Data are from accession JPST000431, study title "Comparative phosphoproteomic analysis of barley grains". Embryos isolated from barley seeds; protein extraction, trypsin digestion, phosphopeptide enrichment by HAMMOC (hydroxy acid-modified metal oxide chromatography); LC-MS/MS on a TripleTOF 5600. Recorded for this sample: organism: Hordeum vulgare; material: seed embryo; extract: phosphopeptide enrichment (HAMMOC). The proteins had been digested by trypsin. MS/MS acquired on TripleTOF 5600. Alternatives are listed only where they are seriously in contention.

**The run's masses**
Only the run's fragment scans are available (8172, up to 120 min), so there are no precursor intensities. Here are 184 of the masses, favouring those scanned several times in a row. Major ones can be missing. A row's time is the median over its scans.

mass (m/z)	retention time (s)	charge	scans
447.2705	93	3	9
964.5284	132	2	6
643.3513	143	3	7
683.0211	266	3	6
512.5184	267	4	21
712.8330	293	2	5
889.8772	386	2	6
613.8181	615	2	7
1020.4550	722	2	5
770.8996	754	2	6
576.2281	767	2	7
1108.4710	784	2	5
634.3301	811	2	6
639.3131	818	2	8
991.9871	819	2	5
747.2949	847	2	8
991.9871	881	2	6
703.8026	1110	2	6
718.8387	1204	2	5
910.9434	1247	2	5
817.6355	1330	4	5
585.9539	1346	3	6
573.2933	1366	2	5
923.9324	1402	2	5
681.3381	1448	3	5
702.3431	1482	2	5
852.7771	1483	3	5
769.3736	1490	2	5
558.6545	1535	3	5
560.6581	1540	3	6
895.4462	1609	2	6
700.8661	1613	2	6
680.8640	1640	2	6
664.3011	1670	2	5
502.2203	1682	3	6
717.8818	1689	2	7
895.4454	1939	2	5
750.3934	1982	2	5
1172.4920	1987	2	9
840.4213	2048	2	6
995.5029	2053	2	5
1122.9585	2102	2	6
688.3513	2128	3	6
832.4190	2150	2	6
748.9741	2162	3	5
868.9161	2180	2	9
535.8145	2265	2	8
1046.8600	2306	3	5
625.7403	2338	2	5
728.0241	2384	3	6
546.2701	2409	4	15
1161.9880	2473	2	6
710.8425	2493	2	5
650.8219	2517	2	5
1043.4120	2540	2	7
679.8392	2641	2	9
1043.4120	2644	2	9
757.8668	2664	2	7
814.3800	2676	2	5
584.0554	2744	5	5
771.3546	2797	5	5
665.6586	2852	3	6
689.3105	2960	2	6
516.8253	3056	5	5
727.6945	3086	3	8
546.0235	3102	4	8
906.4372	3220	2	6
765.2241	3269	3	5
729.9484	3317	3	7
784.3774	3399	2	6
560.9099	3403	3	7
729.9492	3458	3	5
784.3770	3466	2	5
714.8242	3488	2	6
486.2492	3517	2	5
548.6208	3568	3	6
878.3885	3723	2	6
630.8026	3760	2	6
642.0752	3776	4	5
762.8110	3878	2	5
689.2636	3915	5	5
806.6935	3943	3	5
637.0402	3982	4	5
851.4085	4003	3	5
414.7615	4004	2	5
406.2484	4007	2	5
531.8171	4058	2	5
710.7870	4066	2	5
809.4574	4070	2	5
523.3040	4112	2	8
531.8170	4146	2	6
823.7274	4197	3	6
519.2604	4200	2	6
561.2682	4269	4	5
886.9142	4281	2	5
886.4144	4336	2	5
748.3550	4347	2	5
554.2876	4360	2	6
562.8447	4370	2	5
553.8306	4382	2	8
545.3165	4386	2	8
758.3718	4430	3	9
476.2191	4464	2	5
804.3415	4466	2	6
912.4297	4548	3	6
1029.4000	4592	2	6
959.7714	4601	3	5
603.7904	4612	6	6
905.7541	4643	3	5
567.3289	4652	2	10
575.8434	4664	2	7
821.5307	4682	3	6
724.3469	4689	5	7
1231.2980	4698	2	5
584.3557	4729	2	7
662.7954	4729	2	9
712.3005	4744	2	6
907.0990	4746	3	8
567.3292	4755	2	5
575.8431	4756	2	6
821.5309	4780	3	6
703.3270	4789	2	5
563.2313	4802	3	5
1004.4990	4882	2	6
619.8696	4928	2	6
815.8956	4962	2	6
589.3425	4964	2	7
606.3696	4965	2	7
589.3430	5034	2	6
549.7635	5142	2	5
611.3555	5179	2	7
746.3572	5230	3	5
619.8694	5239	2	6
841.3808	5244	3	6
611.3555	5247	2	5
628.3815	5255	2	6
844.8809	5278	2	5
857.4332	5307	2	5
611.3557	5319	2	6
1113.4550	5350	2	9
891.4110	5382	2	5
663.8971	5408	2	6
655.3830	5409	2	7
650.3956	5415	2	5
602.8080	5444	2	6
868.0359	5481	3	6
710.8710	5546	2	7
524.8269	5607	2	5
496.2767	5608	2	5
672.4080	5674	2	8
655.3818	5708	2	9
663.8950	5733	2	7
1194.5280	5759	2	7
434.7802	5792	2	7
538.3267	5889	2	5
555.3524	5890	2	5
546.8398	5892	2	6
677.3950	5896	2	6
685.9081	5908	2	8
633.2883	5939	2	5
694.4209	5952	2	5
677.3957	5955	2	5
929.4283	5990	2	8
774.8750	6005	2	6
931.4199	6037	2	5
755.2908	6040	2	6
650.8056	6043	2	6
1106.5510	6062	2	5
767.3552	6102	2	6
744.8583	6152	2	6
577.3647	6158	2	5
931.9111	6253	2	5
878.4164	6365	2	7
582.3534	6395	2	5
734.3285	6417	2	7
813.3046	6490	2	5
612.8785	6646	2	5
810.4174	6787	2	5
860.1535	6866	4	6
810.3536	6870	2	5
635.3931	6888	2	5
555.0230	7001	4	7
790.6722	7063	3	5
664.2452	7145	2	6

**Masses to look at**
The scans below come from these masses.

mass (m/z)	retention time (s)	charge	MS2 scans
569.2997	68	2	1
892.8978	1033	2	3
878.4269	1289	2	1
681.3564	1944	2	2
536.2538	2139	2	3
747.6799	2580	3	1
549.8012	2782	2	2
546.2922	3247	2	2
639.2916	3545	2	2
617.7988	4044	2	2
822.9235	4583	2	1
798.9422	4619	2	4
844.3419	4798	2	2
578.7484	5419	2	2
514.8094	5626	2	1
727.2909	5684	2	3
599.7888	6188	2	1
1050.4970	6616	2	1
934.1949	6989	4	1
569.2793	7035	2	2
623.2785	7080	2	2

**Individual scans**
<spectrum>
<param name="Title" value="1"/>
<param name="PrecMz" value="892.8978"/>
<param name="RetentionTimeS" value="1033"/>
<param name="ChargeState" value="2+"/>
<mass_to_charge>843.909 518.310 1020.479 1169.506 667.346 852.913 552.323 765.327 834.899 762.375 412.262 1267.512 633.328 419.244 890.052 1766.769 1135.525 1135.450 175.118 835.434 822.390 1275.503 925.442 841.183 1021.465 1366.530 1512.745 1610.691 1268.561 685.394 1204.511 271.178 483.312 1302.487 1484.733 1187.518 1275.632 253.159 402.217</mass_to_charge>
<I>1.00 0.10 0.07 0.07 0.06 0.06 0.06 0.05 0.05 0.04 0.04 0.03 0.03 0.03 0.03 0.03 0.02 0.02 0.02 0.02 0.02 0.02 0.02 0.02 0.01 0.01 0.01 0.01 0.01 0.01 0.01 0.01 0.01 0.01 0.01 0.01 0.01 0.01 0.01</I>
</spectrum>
First choice: AALRAS[Phospho]DEEEDVMLR
Match confidence: 99%
Close rivals: none in contention
Fragment assignments: y1 at 175.118; y2-NH3 at 271.178; y3-NH3 at 402.217; b4 at 412.262; y3 at 419.244; b5 at 483.312; y4 at 518.310; b6-H3PO4 at 552.323; y5 at 633.328; b7-H3PO4 at 667.346; y6 at 762.375; b7 at 765.327; prec-H3PO4++ at 843.909; b9-H3PO4 at 925.442; y8 at 1020.479; b10-NH3 at 1135.450; b11-H3PO4 at 1169.506; y10-H3PO4 at 1204.511; b12-H3PO4 at 1268.561; y10 at 1302.487; b12 at 1366.530; b14 at 1610.691

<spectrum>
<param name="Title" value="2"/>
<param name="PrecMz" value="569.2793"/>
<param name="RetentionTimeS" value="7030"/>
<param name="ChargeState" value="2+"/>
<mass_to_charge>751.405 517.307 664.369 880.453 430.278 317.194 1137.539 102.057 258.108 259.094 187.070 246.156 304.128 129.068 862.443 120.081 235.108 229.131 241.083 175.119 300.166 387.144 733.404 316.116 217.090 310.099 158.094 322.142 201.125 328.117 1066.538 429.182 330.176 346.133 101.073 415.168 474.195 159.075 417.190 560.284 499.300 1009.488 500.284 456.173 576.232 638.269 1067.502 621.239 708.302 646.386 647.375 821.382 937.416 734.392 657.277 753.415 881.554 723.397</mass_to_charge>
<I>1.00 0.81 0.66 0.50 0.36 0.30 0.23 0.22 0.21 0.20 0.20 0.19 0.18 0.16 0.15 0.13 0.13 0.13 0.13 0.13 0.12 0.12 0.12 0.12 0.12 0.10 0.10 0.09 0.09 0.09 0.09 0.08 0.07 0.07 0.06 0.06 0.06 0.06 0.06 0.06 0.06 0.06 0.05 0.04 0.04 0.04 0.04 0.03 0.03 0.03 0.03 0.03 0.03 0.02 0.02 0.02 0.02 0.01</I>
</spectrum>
First choice: AGEESFSLAAR
Match confidence: 99%
Close rivals: none in contention
Fragment assignments: imm(F) at 120.081; b2 at 129.068; y1-NH3 at 158.094; int. GE-CO at 159.075; y1 at 175.119; int. GE at 187.070; y2-NH3 at 229.131; int. SF at 235.108; int. EE-H2O at 241.083; y2 at 246.156; b3 at 258.108; int. EE at 259.094; y3-NH3 at 300.166; int. SFS-H2O at 304.128; int. GEE at 316.116; y3 at 317.194; int. SFS at 322.142; b4 at 387.144; y4 at 430.278; b5-H2O at 456.173; y5-H2O at 499.300; y5-NH3 at 500.284; y5 at 517.307; prec-H2O++ at 560.284; y6 at 664.369; y7-H2O at 733.404; y7-NH3 at 734.392; y7 at 751.405; b8 at 821.382; y8-H2O at 862.443; y8 at 880.453; y9 at 1009.488

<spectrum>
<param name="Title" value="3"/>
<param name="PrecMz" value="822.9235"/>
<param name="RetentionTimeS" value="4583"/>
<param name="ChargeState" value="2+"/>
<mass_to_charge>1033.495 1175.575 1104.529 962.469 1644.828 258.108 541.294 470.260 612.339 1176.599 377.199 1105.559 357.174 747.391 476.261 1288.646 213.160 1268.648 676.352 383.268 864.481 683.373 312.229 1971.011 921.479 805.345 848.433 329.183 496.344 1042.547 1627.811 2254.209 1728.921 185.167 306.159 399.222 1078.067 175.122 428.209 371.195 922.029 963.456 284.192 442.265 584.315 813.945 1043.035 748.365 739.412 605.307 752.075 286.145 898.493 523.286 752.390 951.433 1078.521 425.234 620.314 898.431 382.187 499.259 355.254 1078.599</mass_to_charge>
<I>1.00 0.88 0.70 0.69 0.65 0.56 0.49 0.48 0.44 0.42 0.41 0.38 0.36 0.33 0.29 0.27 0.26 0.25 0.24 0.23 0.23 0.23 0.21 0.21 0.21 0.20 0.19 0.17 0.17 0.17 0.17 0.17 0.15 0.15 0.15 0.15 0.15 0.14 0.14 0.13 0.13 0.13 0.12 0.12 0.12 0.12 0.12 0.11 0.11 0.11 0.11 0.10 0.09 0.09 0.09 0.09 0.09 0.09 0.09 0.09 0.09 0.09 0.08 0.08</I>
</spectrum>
First choice: AADVLAAANTAAEVAMR
Match confidence: 99%
Close rivals: none in contention
Fragment assignments: y1 at 175.122; int. VL-CO at 185.167; int. VL at 213.160; b3 at 258.108; y2 at 306.159; a4 at 329.183; b4 at 357.174; int. AAEV at 371.195; y3 at 377.199; int. ADVL at 399.222; a5 at 442.265; b5 at 470.260; y4 at 476.261; b6-H2O at 523.286; b6 at 541.294; y5 at 605.307; b7 at 612.339; y6 at 676.352; b8 at 683.373; y7 at 747.391; y8 at 848.433; y9 at 962.469; y10 at 1033.495; y11 at 1104.529; y12 at 1175.575; b14 at 1268.648; y13 at 1288.646; prec at 1644.828

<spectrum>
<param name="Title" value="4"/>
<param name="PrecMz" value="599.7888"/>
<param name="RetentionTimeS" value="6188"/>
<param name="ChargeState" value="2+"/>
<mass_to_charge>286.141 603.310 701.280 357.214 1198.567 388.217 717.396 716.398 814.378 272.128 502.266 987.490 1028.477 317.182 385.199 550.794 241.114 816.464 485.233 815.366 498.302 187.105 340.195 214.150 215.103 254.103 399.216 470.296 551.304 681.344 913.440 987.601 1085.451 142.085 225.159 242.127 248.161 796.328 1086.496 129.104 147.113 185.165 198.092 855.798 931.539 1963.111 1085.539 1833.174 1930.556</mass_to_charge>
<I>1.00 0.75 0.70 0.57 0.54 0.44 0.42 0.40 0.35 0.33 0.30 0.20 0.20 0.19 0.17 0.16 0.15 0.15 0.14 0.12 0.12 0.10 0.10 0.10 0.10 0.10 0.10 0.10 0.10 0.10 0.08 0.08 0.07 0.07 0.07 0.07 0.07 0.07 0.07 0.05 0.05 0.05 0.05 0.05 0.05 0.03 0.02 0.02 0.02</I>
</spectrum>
First choice: LGDVLTNAS[Phospho]TK
Match confidence: 95%
Close rivals: LGDVLTNAST[Phospho]K [5%]
Fragment assignments for the first candidate: y1-H2O at 129.104; y1 at 147.113; int. DV at 215.103; y2 at 248.161; b3 at 286.141; y3-H3PO4 at 317.182; y4-H3PO4 at 388.217; a5 at 470.296; b5 at 498.302; y5-H3PO4 at 502.266; prec-H3PO4++ at 550.794; y6-H3PO4 at 603.310; y6 at 701.280; y7-H3PO4 at 716.398; y7 at 814.378; y8 at 913.440; y9 at 1028.477; prec at 1198.567

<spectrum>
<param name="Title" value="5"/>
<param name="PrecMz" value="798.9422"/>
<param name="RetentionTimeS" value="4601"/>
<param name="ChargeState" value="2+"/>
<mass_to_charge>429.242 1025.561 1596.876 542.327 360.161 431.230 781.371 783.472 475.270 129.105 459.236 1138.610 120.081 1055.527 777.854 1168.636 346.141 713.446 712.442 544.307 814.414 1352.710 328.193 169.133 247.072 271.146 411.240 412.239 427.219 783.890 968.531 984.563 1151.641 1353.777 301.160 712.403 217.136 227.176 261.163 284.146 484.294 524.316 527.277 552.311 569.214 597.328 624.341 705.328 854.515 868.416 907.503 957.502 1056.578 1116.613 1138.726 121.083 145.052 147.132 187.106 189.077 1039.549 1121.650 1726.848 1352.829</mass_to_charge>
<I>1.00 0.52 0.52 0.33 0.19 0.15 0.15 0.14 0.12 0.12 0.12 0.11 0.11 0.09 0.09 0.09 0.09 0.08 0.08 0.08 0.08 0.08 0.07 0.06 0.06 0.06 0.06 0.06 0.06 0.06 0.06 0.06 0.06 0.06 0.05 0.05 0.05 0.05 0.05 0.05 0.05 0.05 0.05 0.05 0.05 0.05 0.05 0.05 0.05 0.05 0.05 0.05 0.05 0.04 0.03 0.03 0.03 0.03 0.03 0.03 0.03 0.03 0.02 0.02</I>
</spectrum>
First choice: LMDVLGNAAAVLPANK
Match confidence: 99%
Close rivals: none in contention
Fragment assignments: a2 at 217.136; int. MDV at 346.141; b3 at 360.161; y4 at 429.242; a4 at 431.230; b4 at 459.236; y5 at 542.327; y7 at 712.442; y8 at 783.472; b8 at 814.414; y9 at 854.515; b9-NH3 at 868.416; y11 at 1025.561; y12-NH3 at 1121.650; b12 at 1168.636; prec at 1596.876

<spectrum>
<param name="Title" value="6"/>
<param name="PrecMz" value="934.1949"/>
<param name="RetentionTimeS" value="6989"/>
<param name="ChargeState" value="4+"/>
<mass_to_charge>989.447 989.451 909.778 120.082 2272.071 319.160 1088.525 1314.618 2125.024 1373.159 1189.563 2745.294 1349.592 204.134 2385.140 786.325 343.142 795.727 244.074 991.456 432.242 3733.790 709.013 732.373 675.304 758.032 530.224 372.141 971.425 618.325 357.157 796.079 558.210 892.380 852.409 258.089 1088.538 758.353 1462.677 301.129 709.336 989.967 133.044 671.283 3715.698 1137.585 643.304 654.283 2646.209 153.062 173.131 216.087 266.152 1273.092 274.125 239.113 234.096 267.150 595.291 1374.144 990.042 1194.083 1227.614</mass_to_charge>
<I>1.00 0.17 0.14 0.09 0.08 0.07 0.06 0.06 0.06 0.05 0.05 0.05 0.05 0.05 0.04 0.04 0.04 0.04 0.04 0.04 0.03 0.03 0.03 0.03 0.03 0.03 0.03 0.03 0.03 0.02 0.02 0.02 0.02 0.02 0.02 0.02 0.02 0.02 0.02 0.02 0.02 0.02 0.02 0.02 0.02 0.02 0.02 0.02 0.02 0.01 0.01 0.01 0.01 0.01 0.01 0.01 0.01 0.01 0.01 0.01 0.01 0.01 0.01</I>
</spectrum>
First choice: HTKPGILSMANAGPNTN[Deamidated]GSQFFIC[Carbamidomethyl]TVPC[Carbamidomethyl]NWLDGK
Match confidence: 55%
Close rivals: HTKPGILSMANAGPN[Deamidated]TNGSQFFIC[Carbamidomethyl]TVPC[Carbamidomethyl]NWLDGK [10%]; HTKPGILSMAN[Deamidated]AGPNTNGSQFFIC[Carbamidomethyl]TVPC[Carbamidomethyl]NWLDGK [10%]; HTKPGILSMANAGPNTNGSQ[Deamidated]FFIC[Carbamidomethyl]TVPC[Carbamidomethyl]NWLDGK [5%]
Fragment assignments for the first candidate: imm(F) at 120.082; imm(C(cam)) at 133.044; y2 at 204.134; b2 at 239.113; y3 at 319.160; int. VPC[Carbamidomethyl] at 357.157; y4 at 432.242; int. PC[Carbamidomethyl]NW at 558.210; y10++ at 595.291; y5 at 618.325; y11++ at 675.304; b21+++ at 709.013; y6 at 732.373; b22+++ at 758.032; int. PC[Carbamidomethyl]NWLD at 786.325; b23+++ at 795.727; y8-H2O at 971.425; y8 at 989.451; y9 at 1088.525; y10 at 1189.563; b24++ at 1273.092; b25-H2O++ at 1314.618; y11 at 1349.592; b26++ at 1373.159; y12 at 1462.677; b21 at 2125.024; b22 at 2272.071; b23 at 2385.140; b25 at 2646.209; b26 at 2745.294

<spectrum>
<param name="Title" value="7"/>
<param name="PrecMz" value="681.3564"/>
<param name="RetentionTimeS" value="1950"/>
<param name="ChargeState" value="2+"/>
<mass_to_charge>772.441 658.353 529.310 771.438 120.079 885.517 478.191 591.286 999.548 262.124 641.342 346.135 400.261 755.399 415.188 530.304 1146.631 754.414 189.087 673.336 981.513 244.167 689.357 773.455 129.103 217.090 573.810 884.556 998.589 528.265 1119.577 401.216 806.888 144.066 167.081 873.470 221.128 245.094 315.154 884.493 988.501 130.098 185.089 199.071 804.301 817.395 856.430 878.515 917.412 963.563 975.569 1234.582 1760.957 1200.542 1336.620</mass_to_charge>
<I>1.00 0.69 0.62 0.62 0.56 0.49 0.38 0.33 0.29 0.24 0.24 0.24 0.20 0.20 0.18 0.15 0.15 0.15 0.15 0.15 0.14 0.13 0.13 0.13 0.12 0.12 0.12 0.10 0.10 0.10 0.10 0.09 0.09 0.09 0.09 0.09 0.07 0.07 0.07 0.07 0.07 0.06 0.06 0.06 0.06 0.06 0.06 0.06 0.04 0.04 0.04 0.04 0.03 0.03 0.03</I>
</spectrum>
First choice: DTFNLLEQ[Deamidated]RPK
Match confidence: 85%
Close rivals: DTFNLLEQR[Deamidated]PK [10%]
Fragment assignments for the first candidate: imm(F) at 120.079; y1-H2O at 129.103; a2 at 189.087; b2-H2O at 199.071; y2 at 244.167; b3-H2O at 346.135; y3 at 400.261; b4 at 478.191; y4 at 529.310; b5 at 591.286; y5 at 658.353; y6-NH3 at 754.414; y6 at 771.438

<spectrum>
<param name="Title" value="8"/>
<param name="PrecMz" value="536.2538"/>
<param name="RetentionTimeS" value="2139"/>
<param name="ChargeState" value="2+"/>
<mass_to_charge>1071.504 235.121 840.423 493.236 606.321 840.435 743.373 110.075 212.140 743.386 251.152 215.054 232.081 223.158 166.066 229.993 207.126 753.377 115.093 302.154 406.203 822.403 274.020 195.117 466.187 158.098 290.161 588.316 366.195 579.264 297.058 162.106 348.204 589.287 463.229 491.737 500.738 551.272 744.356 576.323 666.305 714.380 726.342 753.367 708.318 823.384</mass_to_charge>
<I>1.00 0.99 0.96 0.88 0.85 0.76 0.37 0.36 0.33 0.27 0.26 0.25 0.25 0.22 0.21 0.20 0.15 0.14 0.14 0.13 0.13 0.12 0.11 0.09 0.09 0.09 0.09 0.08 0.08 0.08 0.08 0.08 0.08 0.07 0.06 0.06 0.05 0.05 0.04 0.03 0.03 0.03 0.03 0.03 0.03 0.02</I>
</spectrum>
First choice: AC[Carbamidomethyl]PHLSSSGR
Match confidence: 99%
Close rivals: none in contention
Fragment assignments: int. PHL at 348.204; y4 at 406.203; b4 at 466.187; y9-H2O++ at 491.737; y5 at 493.236; y9++ at 500.738; a5 at 551.272; b5 at 579.264; y6-H2O at 588.316; y6-NH3 at 589.287; y6 at 606.321; b6 at 666.305; y7-NH3 at 726.342; y7 at 743.373; y8 at 840.435; prec at 1071.504

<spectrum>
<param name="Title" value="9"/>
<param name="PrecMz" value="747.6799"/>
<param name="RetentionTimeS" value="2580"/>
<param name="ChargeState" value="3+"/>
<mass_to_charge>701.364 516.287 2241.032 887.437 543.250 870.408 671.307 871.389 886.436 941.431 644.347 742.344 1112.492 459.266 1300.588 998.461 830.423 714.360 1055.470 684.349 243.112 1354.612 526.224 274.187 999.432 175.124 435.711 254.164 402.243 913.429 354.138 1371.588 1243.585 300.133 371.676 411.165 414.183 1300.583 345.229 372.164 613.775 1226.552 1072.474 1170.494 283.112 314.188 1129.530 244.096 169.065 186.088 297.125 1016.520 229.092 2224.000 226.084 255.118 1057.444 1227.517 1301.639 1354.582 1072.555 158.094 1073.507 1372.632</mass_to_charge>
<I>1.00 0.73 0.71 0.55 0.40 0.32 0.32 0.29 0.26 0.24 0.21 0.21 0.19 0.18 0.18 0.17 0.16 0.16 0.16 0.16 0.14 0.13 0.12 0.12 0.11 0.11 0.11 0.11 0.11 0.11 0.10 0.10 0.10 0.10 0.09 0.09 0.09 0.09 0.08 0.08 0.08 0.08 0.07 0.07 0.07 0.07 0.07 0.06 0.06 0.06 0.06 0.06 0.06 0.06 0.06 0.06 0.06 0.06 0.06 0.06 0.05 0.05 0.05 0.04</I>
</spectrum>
First choice: RPSSDQAQAGGGGGQGQ[Deamidated]GQGGGAVR
Match confidence: 95%
Close rivals: none in contention
Fragment assignments: y1-NH3 at 158.094; int. GQ at 186.088; int. GGGG at 229.092; b2 at 254.164; y2 at 274.187; y3 at 345.229; b7++ at 371.676; y4 at 402.243; b8++ at 435.711; y5 at 459.266; y6 at 516.287; b5-NH3 at 526.224; b5 at 543.250; b14++ at 613.775; y7 at 644.347; b6 at 671.307; y8-NH3 at 684.349; y8 at 701.364; b7 at 742.344; y9 at 830.423; b8 at 870.408; y10 at 887.437; b9 at 941.431; b10 at 998.461; b11 at 1055.470; b12 at 1112.492; y13 at 1129.530; b14 at 1226.552; y15 at 1243.585; y16 at 1300.588; b15 at 1354.612; prec at 2241.032

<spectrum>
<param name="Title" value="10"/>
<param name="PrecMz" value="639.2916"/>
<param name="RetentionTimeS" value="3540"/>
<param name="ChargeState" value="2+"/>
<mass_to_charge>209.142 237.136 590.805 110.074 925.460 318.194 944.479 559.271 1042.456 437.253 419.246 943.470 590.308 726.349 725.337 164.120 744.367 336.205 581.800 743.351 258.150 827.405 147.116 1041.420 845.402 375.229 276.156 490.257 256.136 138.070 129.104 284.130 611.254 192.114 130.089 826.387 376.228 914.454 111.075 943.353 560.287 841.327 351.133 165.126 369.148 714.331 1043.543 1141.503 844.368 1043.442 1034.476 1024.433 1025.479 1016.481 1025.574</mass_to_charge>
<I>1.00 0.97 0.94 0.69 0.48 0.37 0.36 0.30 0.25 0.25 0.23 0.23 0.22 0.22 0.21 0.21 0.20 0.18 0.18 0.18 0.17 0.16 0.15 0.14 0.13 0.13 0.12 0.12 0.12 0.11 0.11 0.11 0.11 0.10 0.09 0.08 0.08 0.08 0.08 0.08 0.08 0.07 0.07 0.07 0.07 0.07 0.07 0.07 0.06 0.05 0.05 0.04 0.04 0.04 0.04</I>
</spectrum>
First choice: HVVTPSS[Phospho]DVEK
Match confidence: 80%
Close rivals: HVVTPS[Phospho]SDVEK [20%]
Fragment assignments for the first candidate: imm(H) at 110.074; y1-H2O at 129.104; y1-NH3 at 130.089; y1 at 147.116; a2 at 209.142; b2 at 237.136; y2-H2O at 258.150; y2 at 276.156; b3-H2O at 318.194; b3 at 336.205; y3 at 375.229; b4-H2O at 419.246; b4 at 437.253; y4 at 490.257; y5-H3PO4 at 559.271; prec-H3PO4++ at 590.308; y7-H3PO4 at 743.351; y7 at 841.327; y9-H3PO4 at 943.470; y9-NH3 at 1024.433

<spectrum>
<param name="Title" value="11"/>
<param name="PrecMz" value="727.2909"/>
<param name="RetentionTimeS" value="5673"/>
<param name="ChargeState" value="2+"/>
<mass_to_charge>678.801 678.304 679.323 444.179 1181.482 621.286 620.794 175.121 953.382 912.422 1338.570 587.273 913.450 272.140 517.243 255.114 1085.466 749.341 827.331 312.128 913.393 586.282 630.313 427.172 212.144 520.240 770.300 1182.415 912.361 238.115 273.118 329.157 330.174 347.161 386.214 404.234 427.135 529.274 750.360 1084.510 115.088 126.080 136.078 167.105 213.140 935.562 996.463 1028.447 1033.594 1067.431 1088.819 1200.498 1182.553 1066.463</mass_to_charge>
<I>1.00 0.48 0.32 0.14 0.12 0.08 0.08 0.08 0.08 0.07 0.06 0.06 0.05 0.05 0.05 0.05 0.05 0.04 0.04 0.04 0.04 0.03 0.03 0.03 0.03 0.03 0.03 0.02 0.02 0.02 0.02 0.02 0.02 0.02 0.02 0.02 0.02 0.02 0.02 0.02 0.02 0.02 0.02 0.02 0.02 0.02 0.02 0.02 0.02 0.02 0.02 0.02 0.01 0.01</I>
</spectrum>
First choice: DRGDYYGGS[Phospho]LDR
Match confidence: 99%
Close rivals: none in contention
Fragment assignments: imm(Y) at 136.078; y1 at 175.121; b2-NH3 at 255.114; b2 at 272.140; y2-NH3 at 273.118; b3-NH3 at 312.128; b3 at 329.157; b4 at 444.179; y5-H3PO4 at 529.274; y11-H3PO4++ at 620.794; prec-H3PO4++ at 678.304; b6 at 770.300; b7 at 827.331; y8-H3PO4 at 912.422; b9-H3PO4 at 953.382; b10-H3PO4 at 1066.463; b11-H3PO4 at 1181.482; y11 at 1338.570

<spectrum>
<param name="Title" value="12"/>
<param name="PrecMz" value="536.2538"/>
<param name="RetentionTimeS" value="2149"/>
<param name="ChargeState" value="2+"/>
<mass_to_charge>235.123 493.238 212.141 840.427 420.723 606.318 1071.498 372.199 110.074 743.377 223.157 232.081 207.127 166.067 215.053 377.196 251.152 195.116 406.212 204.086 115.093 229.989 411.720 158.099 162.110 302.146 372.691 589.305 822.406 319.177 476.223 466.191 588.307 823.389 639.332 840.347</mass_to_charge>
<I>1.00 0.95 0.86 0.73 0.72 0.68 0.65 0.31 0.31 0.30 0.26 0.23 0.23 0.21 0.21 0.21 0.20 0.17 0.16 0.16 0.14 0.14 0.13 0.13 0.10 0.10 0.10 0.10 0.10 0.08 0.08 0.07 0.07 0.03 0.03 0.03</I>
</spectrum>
The same precursor as scan 8 and at about the same time. Recurring here: scan 8's b4, y4, y5, y6, y7 and y8.
First choice: AC[Carbamidomethyl]PHLSSSGR
Match confidence: 99%
Close rivals: none in contention
Fragment assignments: imm(H) at 110.074; int. PH-CO at 207.127; int. HL-CO at 223.157; b2 at 232.081; int. PH at 235.123; int. HL at 251.152; y3-NH3 at 302.146; y3 at 319.177; y7++ at 372.199; y4 at 406.212; y8-H2O++ at 411.720; y8++ at 420.723; b4 at 466.191; y5 at 493.238; y6-H2O at 588.307; y6-NH3 at 589.305; y6 at 606.318; y7 at 743.377; y8-H2O at 822.406; y8-NH3 at 823.389; y8 at 840.427

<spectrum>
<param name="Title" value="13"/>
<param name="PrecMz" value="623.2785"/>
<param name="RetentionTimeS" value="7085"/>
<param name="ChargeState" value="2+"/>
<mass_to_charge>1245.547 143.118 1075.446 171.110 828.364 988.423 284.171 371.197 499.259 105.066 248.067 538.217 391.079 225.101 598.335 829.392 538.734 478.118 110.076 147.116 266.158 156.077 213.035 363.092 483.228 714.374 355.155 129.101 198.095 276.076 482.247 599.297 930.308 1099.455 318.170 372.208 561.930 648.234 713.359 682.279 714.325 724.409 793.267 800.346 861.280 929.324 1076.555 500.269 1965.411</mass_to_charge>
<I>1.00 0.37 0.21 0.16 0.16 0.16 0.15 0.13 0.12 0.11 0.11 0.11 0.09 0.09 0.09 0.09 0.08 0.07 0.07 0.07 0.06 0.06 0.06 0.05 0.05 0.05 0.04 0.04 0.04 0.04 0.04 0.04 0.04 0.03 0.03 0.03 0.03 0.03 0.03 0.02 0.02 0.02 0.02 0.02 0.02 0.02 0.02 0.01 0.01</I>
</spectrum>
First choice: GISC[Carbamidomethyl]DDVQSHK
Match confidence: 99%
Close rivals: none in contention
Fragment assignments: y1-H2O at 129.101; a2 at 143.118; b2 at 171.110; y2 at 284.171; y3 at 371.197; y4 at 499.259; y9++ at 538.217; y5 at 598.335; b6 at 648.234; y6 at 713.359; y8 at 988.423; y9 at 1075.446; b10 at 1099.455; prec at 1245.547

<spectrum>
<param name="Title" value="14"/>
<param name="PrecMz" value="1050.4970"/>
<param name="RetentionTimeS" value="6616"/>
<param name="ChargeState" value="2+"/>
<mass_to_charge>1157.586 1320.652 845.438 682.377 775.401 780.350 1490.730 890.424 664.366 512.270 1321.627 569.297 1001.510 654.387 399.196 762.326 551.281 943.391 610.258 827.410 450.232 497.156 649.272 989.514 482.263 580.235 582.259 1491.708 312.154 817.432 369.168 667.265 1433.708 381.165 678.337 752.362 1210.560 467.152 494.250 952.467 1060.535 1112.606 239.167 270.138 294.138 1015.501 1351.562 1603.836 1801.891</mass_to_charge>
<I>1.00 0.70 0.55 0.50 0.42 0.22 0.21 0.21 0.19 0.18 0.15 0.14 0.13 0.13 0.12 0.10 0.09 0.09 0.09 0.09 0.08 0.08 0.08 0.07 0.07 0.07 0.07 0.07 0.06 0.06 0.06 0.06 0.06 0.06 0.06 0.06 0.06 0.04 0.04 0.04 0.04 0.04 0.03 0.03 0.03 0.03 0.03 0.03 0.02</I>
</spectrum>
First choice: S[Phospho]ISELGIYPAVDPLDSTSR
Match confidence: 80%
Close rivals: SIS[Phospho]ELGIYPAVDPLDSTSR [15%]
Fragment assignments for the first candidate: int. VDP at 312.154; y4 at 450.232; b4 at 497.156; b5-H3PO4 at 512.270; b6-H3PO4 at 569.297; b5 at 610.258; b6 at 667.265; y6 at 678.337; b7-H3PO4 at 682.377; a7 at 752.362; y7 at 775.401; b7 at 780.350; b8-H3PO4 at 845.438; y8 at 890.424; prec-H3PO4++ at 1001.510; y10 at 1060.535; b11-H3PO4 at 1112.606; y11 at 1157.586; b11 at 1210.560; y12 at 1320.652; y13 at 1433.708; y14 at 1490.730; y15 at 1603.836; y17-H2O at 1801.891

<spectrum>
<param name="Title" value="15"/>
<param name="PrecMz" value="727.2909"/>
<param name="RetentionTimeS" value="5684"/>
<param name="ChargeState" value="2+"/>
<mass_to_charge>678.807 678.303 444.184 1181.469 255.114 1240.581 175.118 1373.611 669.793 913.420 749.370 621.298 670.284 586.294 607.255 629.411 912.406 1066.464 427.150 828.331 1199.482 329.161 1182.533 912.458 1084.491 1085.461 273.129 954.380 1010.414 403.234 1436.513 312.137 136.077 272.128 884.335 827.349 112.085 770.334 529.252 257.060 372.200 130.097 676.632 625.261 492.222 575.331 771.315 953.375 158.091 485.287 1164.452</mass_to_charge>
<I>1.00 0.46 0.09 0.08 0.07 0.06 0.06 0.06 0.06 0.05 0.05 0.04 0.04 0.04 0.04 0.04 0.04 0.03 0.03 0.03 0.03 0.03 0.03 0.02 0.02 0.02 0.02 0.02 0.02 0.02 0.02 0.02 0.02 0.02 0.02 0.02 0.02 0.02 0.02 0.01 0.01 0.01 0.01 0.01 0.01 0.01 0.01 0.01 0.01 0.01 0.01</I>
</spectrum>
Same precursor as scan 11 and at about the same time. Recurring here: that scan's b3, b4, b7 and y1.
First choice: DRGDYYGGS[Phospho]LDR
Match confidence: 99%
Close rivals: none in contention
Fragment assignments: imm(Y) at 136.077; y1-NH3 at 158.091; y1 at 175.118; b2-NH3 at 255.114; b3-NH3 at 312.137; b3 at 329.161; y3 at 403.234; b4 at 444.184; int. RGDY at 492.222; y6-H3PO4 at 586.294; b5 at 607.255; y11++ at 669.793; prec-H3PO4++ at 678.303; y7-H3PO4 at 749.370; b7 at 827.349; b9-H3PO4 at 953.375; y8 at 1010.414; b10-H3PO4 at 1066.464; y10-H3PO4 at 1084.491; b10 at 1164.452; y11-H3PO4 at 1240.581

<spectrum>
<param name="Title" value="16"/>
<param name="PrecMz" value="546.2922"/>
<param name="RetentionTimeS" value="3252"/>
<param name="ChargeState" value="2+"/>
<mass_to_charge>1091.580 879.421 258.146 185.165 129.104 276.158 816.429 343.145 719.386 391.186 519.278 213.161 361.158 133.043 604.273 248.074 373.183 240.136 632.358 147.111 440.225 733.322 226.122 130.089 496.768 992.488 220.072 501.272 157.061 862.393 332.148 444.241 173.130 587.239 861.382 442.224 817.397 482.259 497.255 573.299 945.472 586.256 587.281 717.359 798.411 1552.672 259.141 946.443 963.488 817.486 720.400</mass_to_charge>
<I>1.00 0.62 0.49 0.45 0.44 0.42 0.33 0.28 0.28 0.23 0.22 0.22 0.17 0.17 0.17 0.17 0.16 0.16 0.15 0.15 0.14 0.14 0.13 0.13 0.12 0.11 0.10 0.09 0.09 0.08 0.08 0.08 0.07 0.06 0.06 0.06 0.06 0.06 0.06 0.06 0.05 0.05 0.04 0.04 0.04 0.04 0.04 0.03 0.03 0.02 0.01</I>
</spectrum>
First choice: VLC[Carbamidomethyl]SIKDEK
Match confidence: 99%
Close rivals: none in contention
Fragment assignments: y1-NH3 at 130.089; imm(C(cam)) at 133.043; y1 at 147.111; a2 at 185.165; b2 at 213.161; y2-H2O at 258.146; y2 at 276.158; y3 at 391.186; int. SIKD at 444.241; y4-H2O at 501.272; y4 at 519.278; b5 at 573.299; y5 at 632.358; y6 at 719.386; b7-H2O at 798.411; b7 at 816.429; y7-NH3 at 862.393; y7 at 879.421; b8 at 945.472; y8 at 992.488; prec at 1091.580

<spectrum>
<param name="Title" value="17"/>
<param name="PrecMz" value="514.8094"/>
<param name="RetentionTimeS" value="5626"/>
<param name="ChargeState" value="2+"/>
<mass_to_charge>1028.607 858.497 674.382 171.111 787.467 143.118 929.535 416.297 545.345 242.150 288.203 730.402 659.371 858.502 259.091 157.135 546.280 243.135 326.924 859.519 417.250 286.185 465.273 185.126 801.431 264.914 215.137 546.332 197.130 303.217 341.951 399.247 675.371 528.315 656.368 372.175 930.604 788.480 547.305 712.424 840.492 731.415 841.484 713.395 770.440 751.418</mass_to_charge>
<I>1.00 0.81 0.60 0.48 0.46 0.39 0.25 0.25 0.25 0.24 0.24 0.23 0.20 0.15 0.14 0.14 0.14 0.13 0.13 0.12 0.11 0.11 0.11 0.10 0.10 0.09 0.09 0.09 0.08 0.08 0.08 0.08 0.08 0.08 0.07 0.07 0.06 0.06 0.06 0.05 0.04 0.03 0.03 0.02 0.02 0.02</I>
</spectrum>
First choice: VAALEELRK
Match confidence: 99%
Close rivals: none in contention
Fragment assignments: a2 at 143.118; int. AL-CO at 157.135; b2 at 171.111; int. AL at 185.126; int. LE-CO at 215.137; b3 at 242.150; int. LE at 243.135; int. EE at 259.091; y2-NH3 at 286.185; y2 at 303.217; int. LEE at 372.175; y3 at 416.297; y8++ at 465.273; y4-NH3 at 528.315; y4 at 545.345; y5-H2O at 656.368; y5 at 674.382; y6-NH3 at 770.440; y6 at 787.467; y7-H2O at 840.492; y7-NH3 at 841.484; y7 at 858.502; y8 at 929.535; prec at 1028.607

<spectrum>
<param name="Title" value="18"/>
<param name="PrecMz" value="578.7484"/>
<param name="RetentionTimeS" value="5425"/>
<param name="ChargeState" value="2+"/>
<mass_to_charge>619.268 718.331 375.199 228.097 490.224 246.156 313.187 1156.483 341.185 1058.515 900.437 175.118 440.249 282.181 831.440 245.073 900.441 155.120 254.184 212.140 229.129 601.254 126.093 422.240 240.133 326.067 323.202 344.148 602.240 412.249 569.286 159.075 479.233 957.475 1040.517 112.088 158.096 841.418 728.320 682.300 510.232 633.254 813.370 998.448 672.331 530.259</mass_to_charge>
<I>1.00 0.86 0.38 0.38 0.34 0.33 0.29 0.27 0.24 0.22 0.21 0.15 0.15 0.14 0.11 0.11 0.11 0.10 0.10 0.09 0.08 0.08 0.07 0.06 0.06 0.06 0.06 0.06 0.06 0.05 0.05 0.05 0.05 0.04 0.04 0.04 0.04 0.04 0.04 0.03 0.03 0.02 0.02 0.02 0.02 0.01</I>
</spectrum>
First choice: TGS[Phospho]LVEDEAR
Match confidence: 99%
Close rivals: none in contention
Fragment assignments: imm(R-NH3) at 112.088; b2 at 159.075; y1 at 175.118; b3-H3PO4 at 228.097; y2-NH3 at 229.129; y2 at 246.156; b4-H3PO4 at 341.185; y3 at 375.199; b5-H3PO4 at 440.249; y9-H3PO4++ at 479.233; y4 at 490.224; b6-H3PO4 at 569.286; y5-H2O at 601.254; y5-NH3 at 602.240; y5 at 619.268; y6 at 718.331; b8-H3PO4 at 813.370; y8-H3PO4 at 900.441; prec at 1156.483

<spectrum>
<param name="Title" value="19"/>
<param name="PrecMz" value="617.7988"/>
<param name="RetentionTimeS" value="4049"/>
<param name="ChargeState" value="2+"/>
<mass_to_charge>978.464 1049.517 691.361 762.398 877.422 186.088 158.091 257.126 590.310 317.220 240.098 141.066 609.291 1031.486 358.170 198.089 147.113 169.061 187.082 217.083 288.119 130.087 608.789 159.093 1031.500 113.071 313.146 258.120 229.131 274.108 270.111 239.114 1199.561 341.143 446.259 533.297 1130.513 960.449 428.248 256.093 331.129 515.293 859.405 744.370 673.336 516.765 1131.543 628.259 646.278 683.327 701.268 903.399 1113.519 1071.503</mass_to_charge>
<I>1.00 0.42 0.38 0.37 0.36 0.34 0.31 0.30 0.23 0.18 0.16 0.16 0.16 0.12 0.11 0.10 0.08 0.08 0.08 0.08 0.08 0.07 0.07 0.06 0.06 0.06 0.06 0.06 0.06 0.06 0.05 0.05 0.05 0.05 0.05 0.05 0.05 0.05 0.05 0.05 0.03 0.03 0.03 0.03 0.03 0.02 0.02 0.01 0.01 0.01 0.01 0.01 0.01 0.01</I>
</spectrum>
First choice: NAATDATGSEGLK
Match confidence: 99%
Close rivals: none in contention
Fragment assignments: y1-NH3 at 130.087; y1 at 147.113; a2 at 158.091; a2 M+1 at 159.093; b2-NH3 at 169.061; b2 at 186.088; int. TD at 217.083; a3 at 229.131; b3-H2O at 239.114; b3-NH3 at 240.098; b3 at 257.126; int. ATD at 288.119; y3 at 317.220; b4-NH3 at 341.143; b4 at 358.170; y4-H2O at 428.248; y4 at 446.259; y5 at 533.297; y6 at 590.310; prec-H2O++ at 608.789; prec-NH3++ at 609.291; b7-NH3 at 628.259; y7 at 691.361; y8 at 762.398; y9-H2O at 859.405; y9 at 877.422; y10-H2O at 960.449; y10 at 978.464; y11-H2O at 1031.500; y11 at 1049.517

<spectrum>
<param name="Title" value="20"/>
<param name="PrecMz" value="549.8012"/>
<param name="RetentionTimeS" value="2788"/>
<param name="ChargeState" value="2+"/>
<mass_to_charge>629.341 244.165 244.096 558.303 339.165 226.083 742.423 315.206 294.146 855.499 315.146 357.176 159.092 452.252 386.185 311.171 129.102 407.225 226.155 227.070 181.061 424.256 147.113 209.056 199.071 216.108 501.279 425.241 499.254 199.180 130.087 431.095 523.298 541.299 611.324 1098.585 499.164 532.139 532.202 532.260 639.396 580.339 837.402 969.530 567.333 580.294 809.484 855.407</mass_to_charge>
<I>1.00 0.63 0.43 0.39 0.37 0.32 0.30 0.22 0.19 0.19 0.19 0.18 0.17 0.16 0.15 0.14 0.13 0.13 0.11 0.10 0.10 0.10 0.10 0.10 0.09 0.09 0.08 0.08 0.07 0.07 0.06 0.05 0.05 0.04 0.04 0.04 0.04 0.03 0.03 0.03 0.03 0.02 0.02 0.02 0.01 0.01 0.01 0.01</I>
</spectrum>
First choice: ENLIAGWAPK
Match confidence: 99%
Close rivals: none in contention
Fragment assignments: y1-H2O at 129.102; y1-NH3 at 130.087; y1 at 147.113; imm(W) at 159.092; b2-H2O at 226.083; y2-H2O at 226.155; b2-NH3 at 227.070; b2 at 244.096; y2 at 244.165; int. AGW at 315.146; y3 at 315.206; b3-H2O at 339.165; b3 at 357.176; int. AGWA at 386.185; b4-H2O at 452.252; y4 at 501.279; b5 at 541.299; y5 at 558.303; y6 at 629.341; y7 at 742.423; y8 at 855.499

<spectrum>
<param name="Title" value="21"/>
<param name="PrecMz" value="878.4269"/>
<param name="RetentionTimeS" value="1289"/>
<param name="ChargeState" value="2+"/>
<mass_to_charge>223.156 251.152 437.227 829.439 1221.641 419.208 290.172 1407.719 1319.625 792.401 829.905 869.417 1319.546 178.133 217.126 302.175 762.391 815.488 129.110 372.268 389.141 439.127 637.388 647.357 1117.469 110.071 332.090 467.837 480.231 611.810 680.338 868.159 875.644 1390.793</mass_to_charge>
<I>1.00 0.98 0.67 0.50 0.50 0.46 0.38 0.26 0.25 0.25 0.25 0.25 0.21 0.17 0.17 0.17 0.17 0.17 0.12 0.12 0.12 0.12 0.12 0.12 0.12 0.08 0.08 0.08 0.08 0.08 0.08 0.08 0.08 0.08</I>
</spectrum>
First choice: HIWPLDSDGPVS[Phospho]PKK
Match confidence: 85%
Close rivals: HIWPLDS[Phospho]DGPVSPKK [5%]
Fragment assignments for the first candidate: imm(H) at 110.071; a2 at 223.156; b2 at 251.152; b3 at 437.227; b5 at 647.357; b6 at 762.391; y7 at 792.401; prec-H3PO4++ at 829.439; prec-H2O++ at 869.417; y12-H3PO4 at 1221.641; y12 at 1319.625; y13-H3PO4 at 1407.719

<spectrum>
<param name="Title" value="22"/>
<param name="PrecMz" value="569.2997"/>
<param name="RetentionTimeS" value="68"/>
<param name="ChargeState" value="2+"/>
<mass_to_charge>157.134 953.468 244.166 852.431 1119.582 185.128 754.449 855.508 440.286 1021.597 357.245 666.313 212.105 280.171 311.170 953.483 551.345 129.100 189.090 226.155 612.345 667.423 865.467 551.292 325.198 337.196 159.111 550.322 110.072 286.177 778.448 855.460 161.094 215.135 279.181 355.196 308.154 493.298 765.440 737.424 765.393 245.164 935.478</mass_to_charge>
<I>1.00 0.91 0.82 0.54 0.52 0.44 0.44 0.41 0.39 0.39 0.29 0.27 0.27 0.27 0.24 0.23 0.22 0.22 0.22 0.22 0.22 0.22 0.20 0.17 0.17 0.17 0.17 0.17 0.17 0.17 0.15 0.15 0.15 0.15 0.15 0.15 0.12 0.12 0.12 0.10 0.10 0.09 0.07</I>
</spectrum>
First choice: ALTSVQT[Phospho]LPK
Match confidence: 99%
Close rivals: none in contention
Fragment assignments: a2 at 157.134; b2 at 185.128; y2-H2O at 226.155; y2 at 244.166; b3 at 286.177; b4-H2O at 355.196; y3 at 357.245; y4-H3PO4 at 440.286; y5 at 666.313; y6-H3PO4 at 667.423; y7-H3PO4 at 754.449; y6 at 765.393; y7 at 852.431; y8-H3PO4 at 855.508; y8-H2O at 935.478; y8 at 953.468

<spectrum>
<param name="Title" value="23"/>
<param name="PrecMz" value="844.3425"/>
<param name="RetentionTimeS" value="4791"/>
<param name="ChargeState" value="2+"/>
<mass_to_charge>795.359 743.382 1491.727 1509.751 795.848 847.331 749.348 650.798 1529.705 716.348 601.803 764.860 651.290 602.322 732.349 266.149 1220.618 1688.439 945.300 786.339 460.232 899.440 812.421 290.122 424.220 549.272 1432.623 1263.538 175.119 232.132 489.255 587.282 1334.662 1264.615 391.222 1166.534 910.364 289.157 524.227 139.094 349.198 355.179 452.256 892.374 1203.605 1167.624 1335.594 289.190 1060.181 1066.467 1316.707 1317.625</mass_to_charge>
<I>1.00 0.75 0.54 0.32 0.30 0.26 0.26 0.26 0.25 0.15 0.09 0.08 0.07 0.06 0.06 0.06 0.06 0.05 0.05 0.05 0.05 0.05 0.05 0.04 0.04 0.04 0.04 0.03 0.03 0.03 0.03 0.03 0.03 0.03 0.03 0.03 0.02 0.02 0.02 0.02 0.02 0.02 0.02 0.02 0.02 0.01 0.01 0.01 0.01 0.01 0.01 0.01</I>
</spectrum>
First choice: GYS[Phospho]PHRS[Phospho]PPPYGGR
Match confidence: 95%
Close rivals: none in contention
Fragment assignments: y1 at 175.119; y3 at 289.157; b5-H3PO4 at 524.227; y5 at 549.272; y11-H3PO4++ at 601.803; y11++ at 650.798; b11-H3PO4++ at 651.290; y7 at 743.382; prec-H3PO4++ at 795.359; b7-H3PO4 at 847.331; y8-H2O at 892.374; y8 at 910.364; b7 at 945.300; y9 at 1066.467

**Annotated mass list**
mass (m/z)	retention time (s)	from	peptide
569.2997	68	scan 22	ALTSVQT[Phospho]LPK
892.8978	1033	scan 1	AALRAS[Phospho]DEEEDVMLR
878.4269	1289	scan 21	HIWPLDSDGPVS[Phospho]PKK (site uncertain)
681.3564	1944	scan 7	DTFNLLEQ[Deamidated]RPK (site uncertain)
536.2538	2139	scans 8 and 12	AC[Carbamidomethyl]PHLSSSGR
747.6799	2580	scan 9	RPSSDQAQAGGGGGQGQ[Deamidated]GQGGGAVR
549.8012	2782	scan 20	ENLIAGWAPK
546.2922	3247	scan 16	VLC[Carbamidomethyl]SIKDEK
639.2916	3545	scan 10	HVVTPSS[Phospho]DVEK (site uncertain)
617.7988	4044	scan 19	NAATDATGSEGLK
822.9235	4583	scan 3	AADVLAAANTAAEVAMR
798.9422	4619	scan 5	LMDVLGNAAAVLPANK
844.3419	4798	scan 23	GYS[Phospho]PHRS[Phospho]PPPYGGR
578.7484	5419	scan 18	TGS[Phospho]LVEDEAR
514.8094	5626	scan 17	VAALEELRK
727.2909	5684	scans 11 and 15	DRGDYYGGS[Phospho]LDR
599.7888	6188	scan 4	LGDVLTNAS[Phospho]TK (site uncertain)
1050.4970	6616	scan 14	S[Phospho]ISELGIYPAVDPLDSTSR (site uncertain)
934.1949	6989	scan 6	HTKPGILSMANAGPNTN[Deamidated]GSQFFIC[Carbamidomethyl]TVPC[Carbamidomethyl]NWLDGK (site uncertain)
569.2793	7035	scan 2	AGEESFSLAAR
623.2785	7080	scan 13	GISC[Carbamidomethyl]DDVQSHK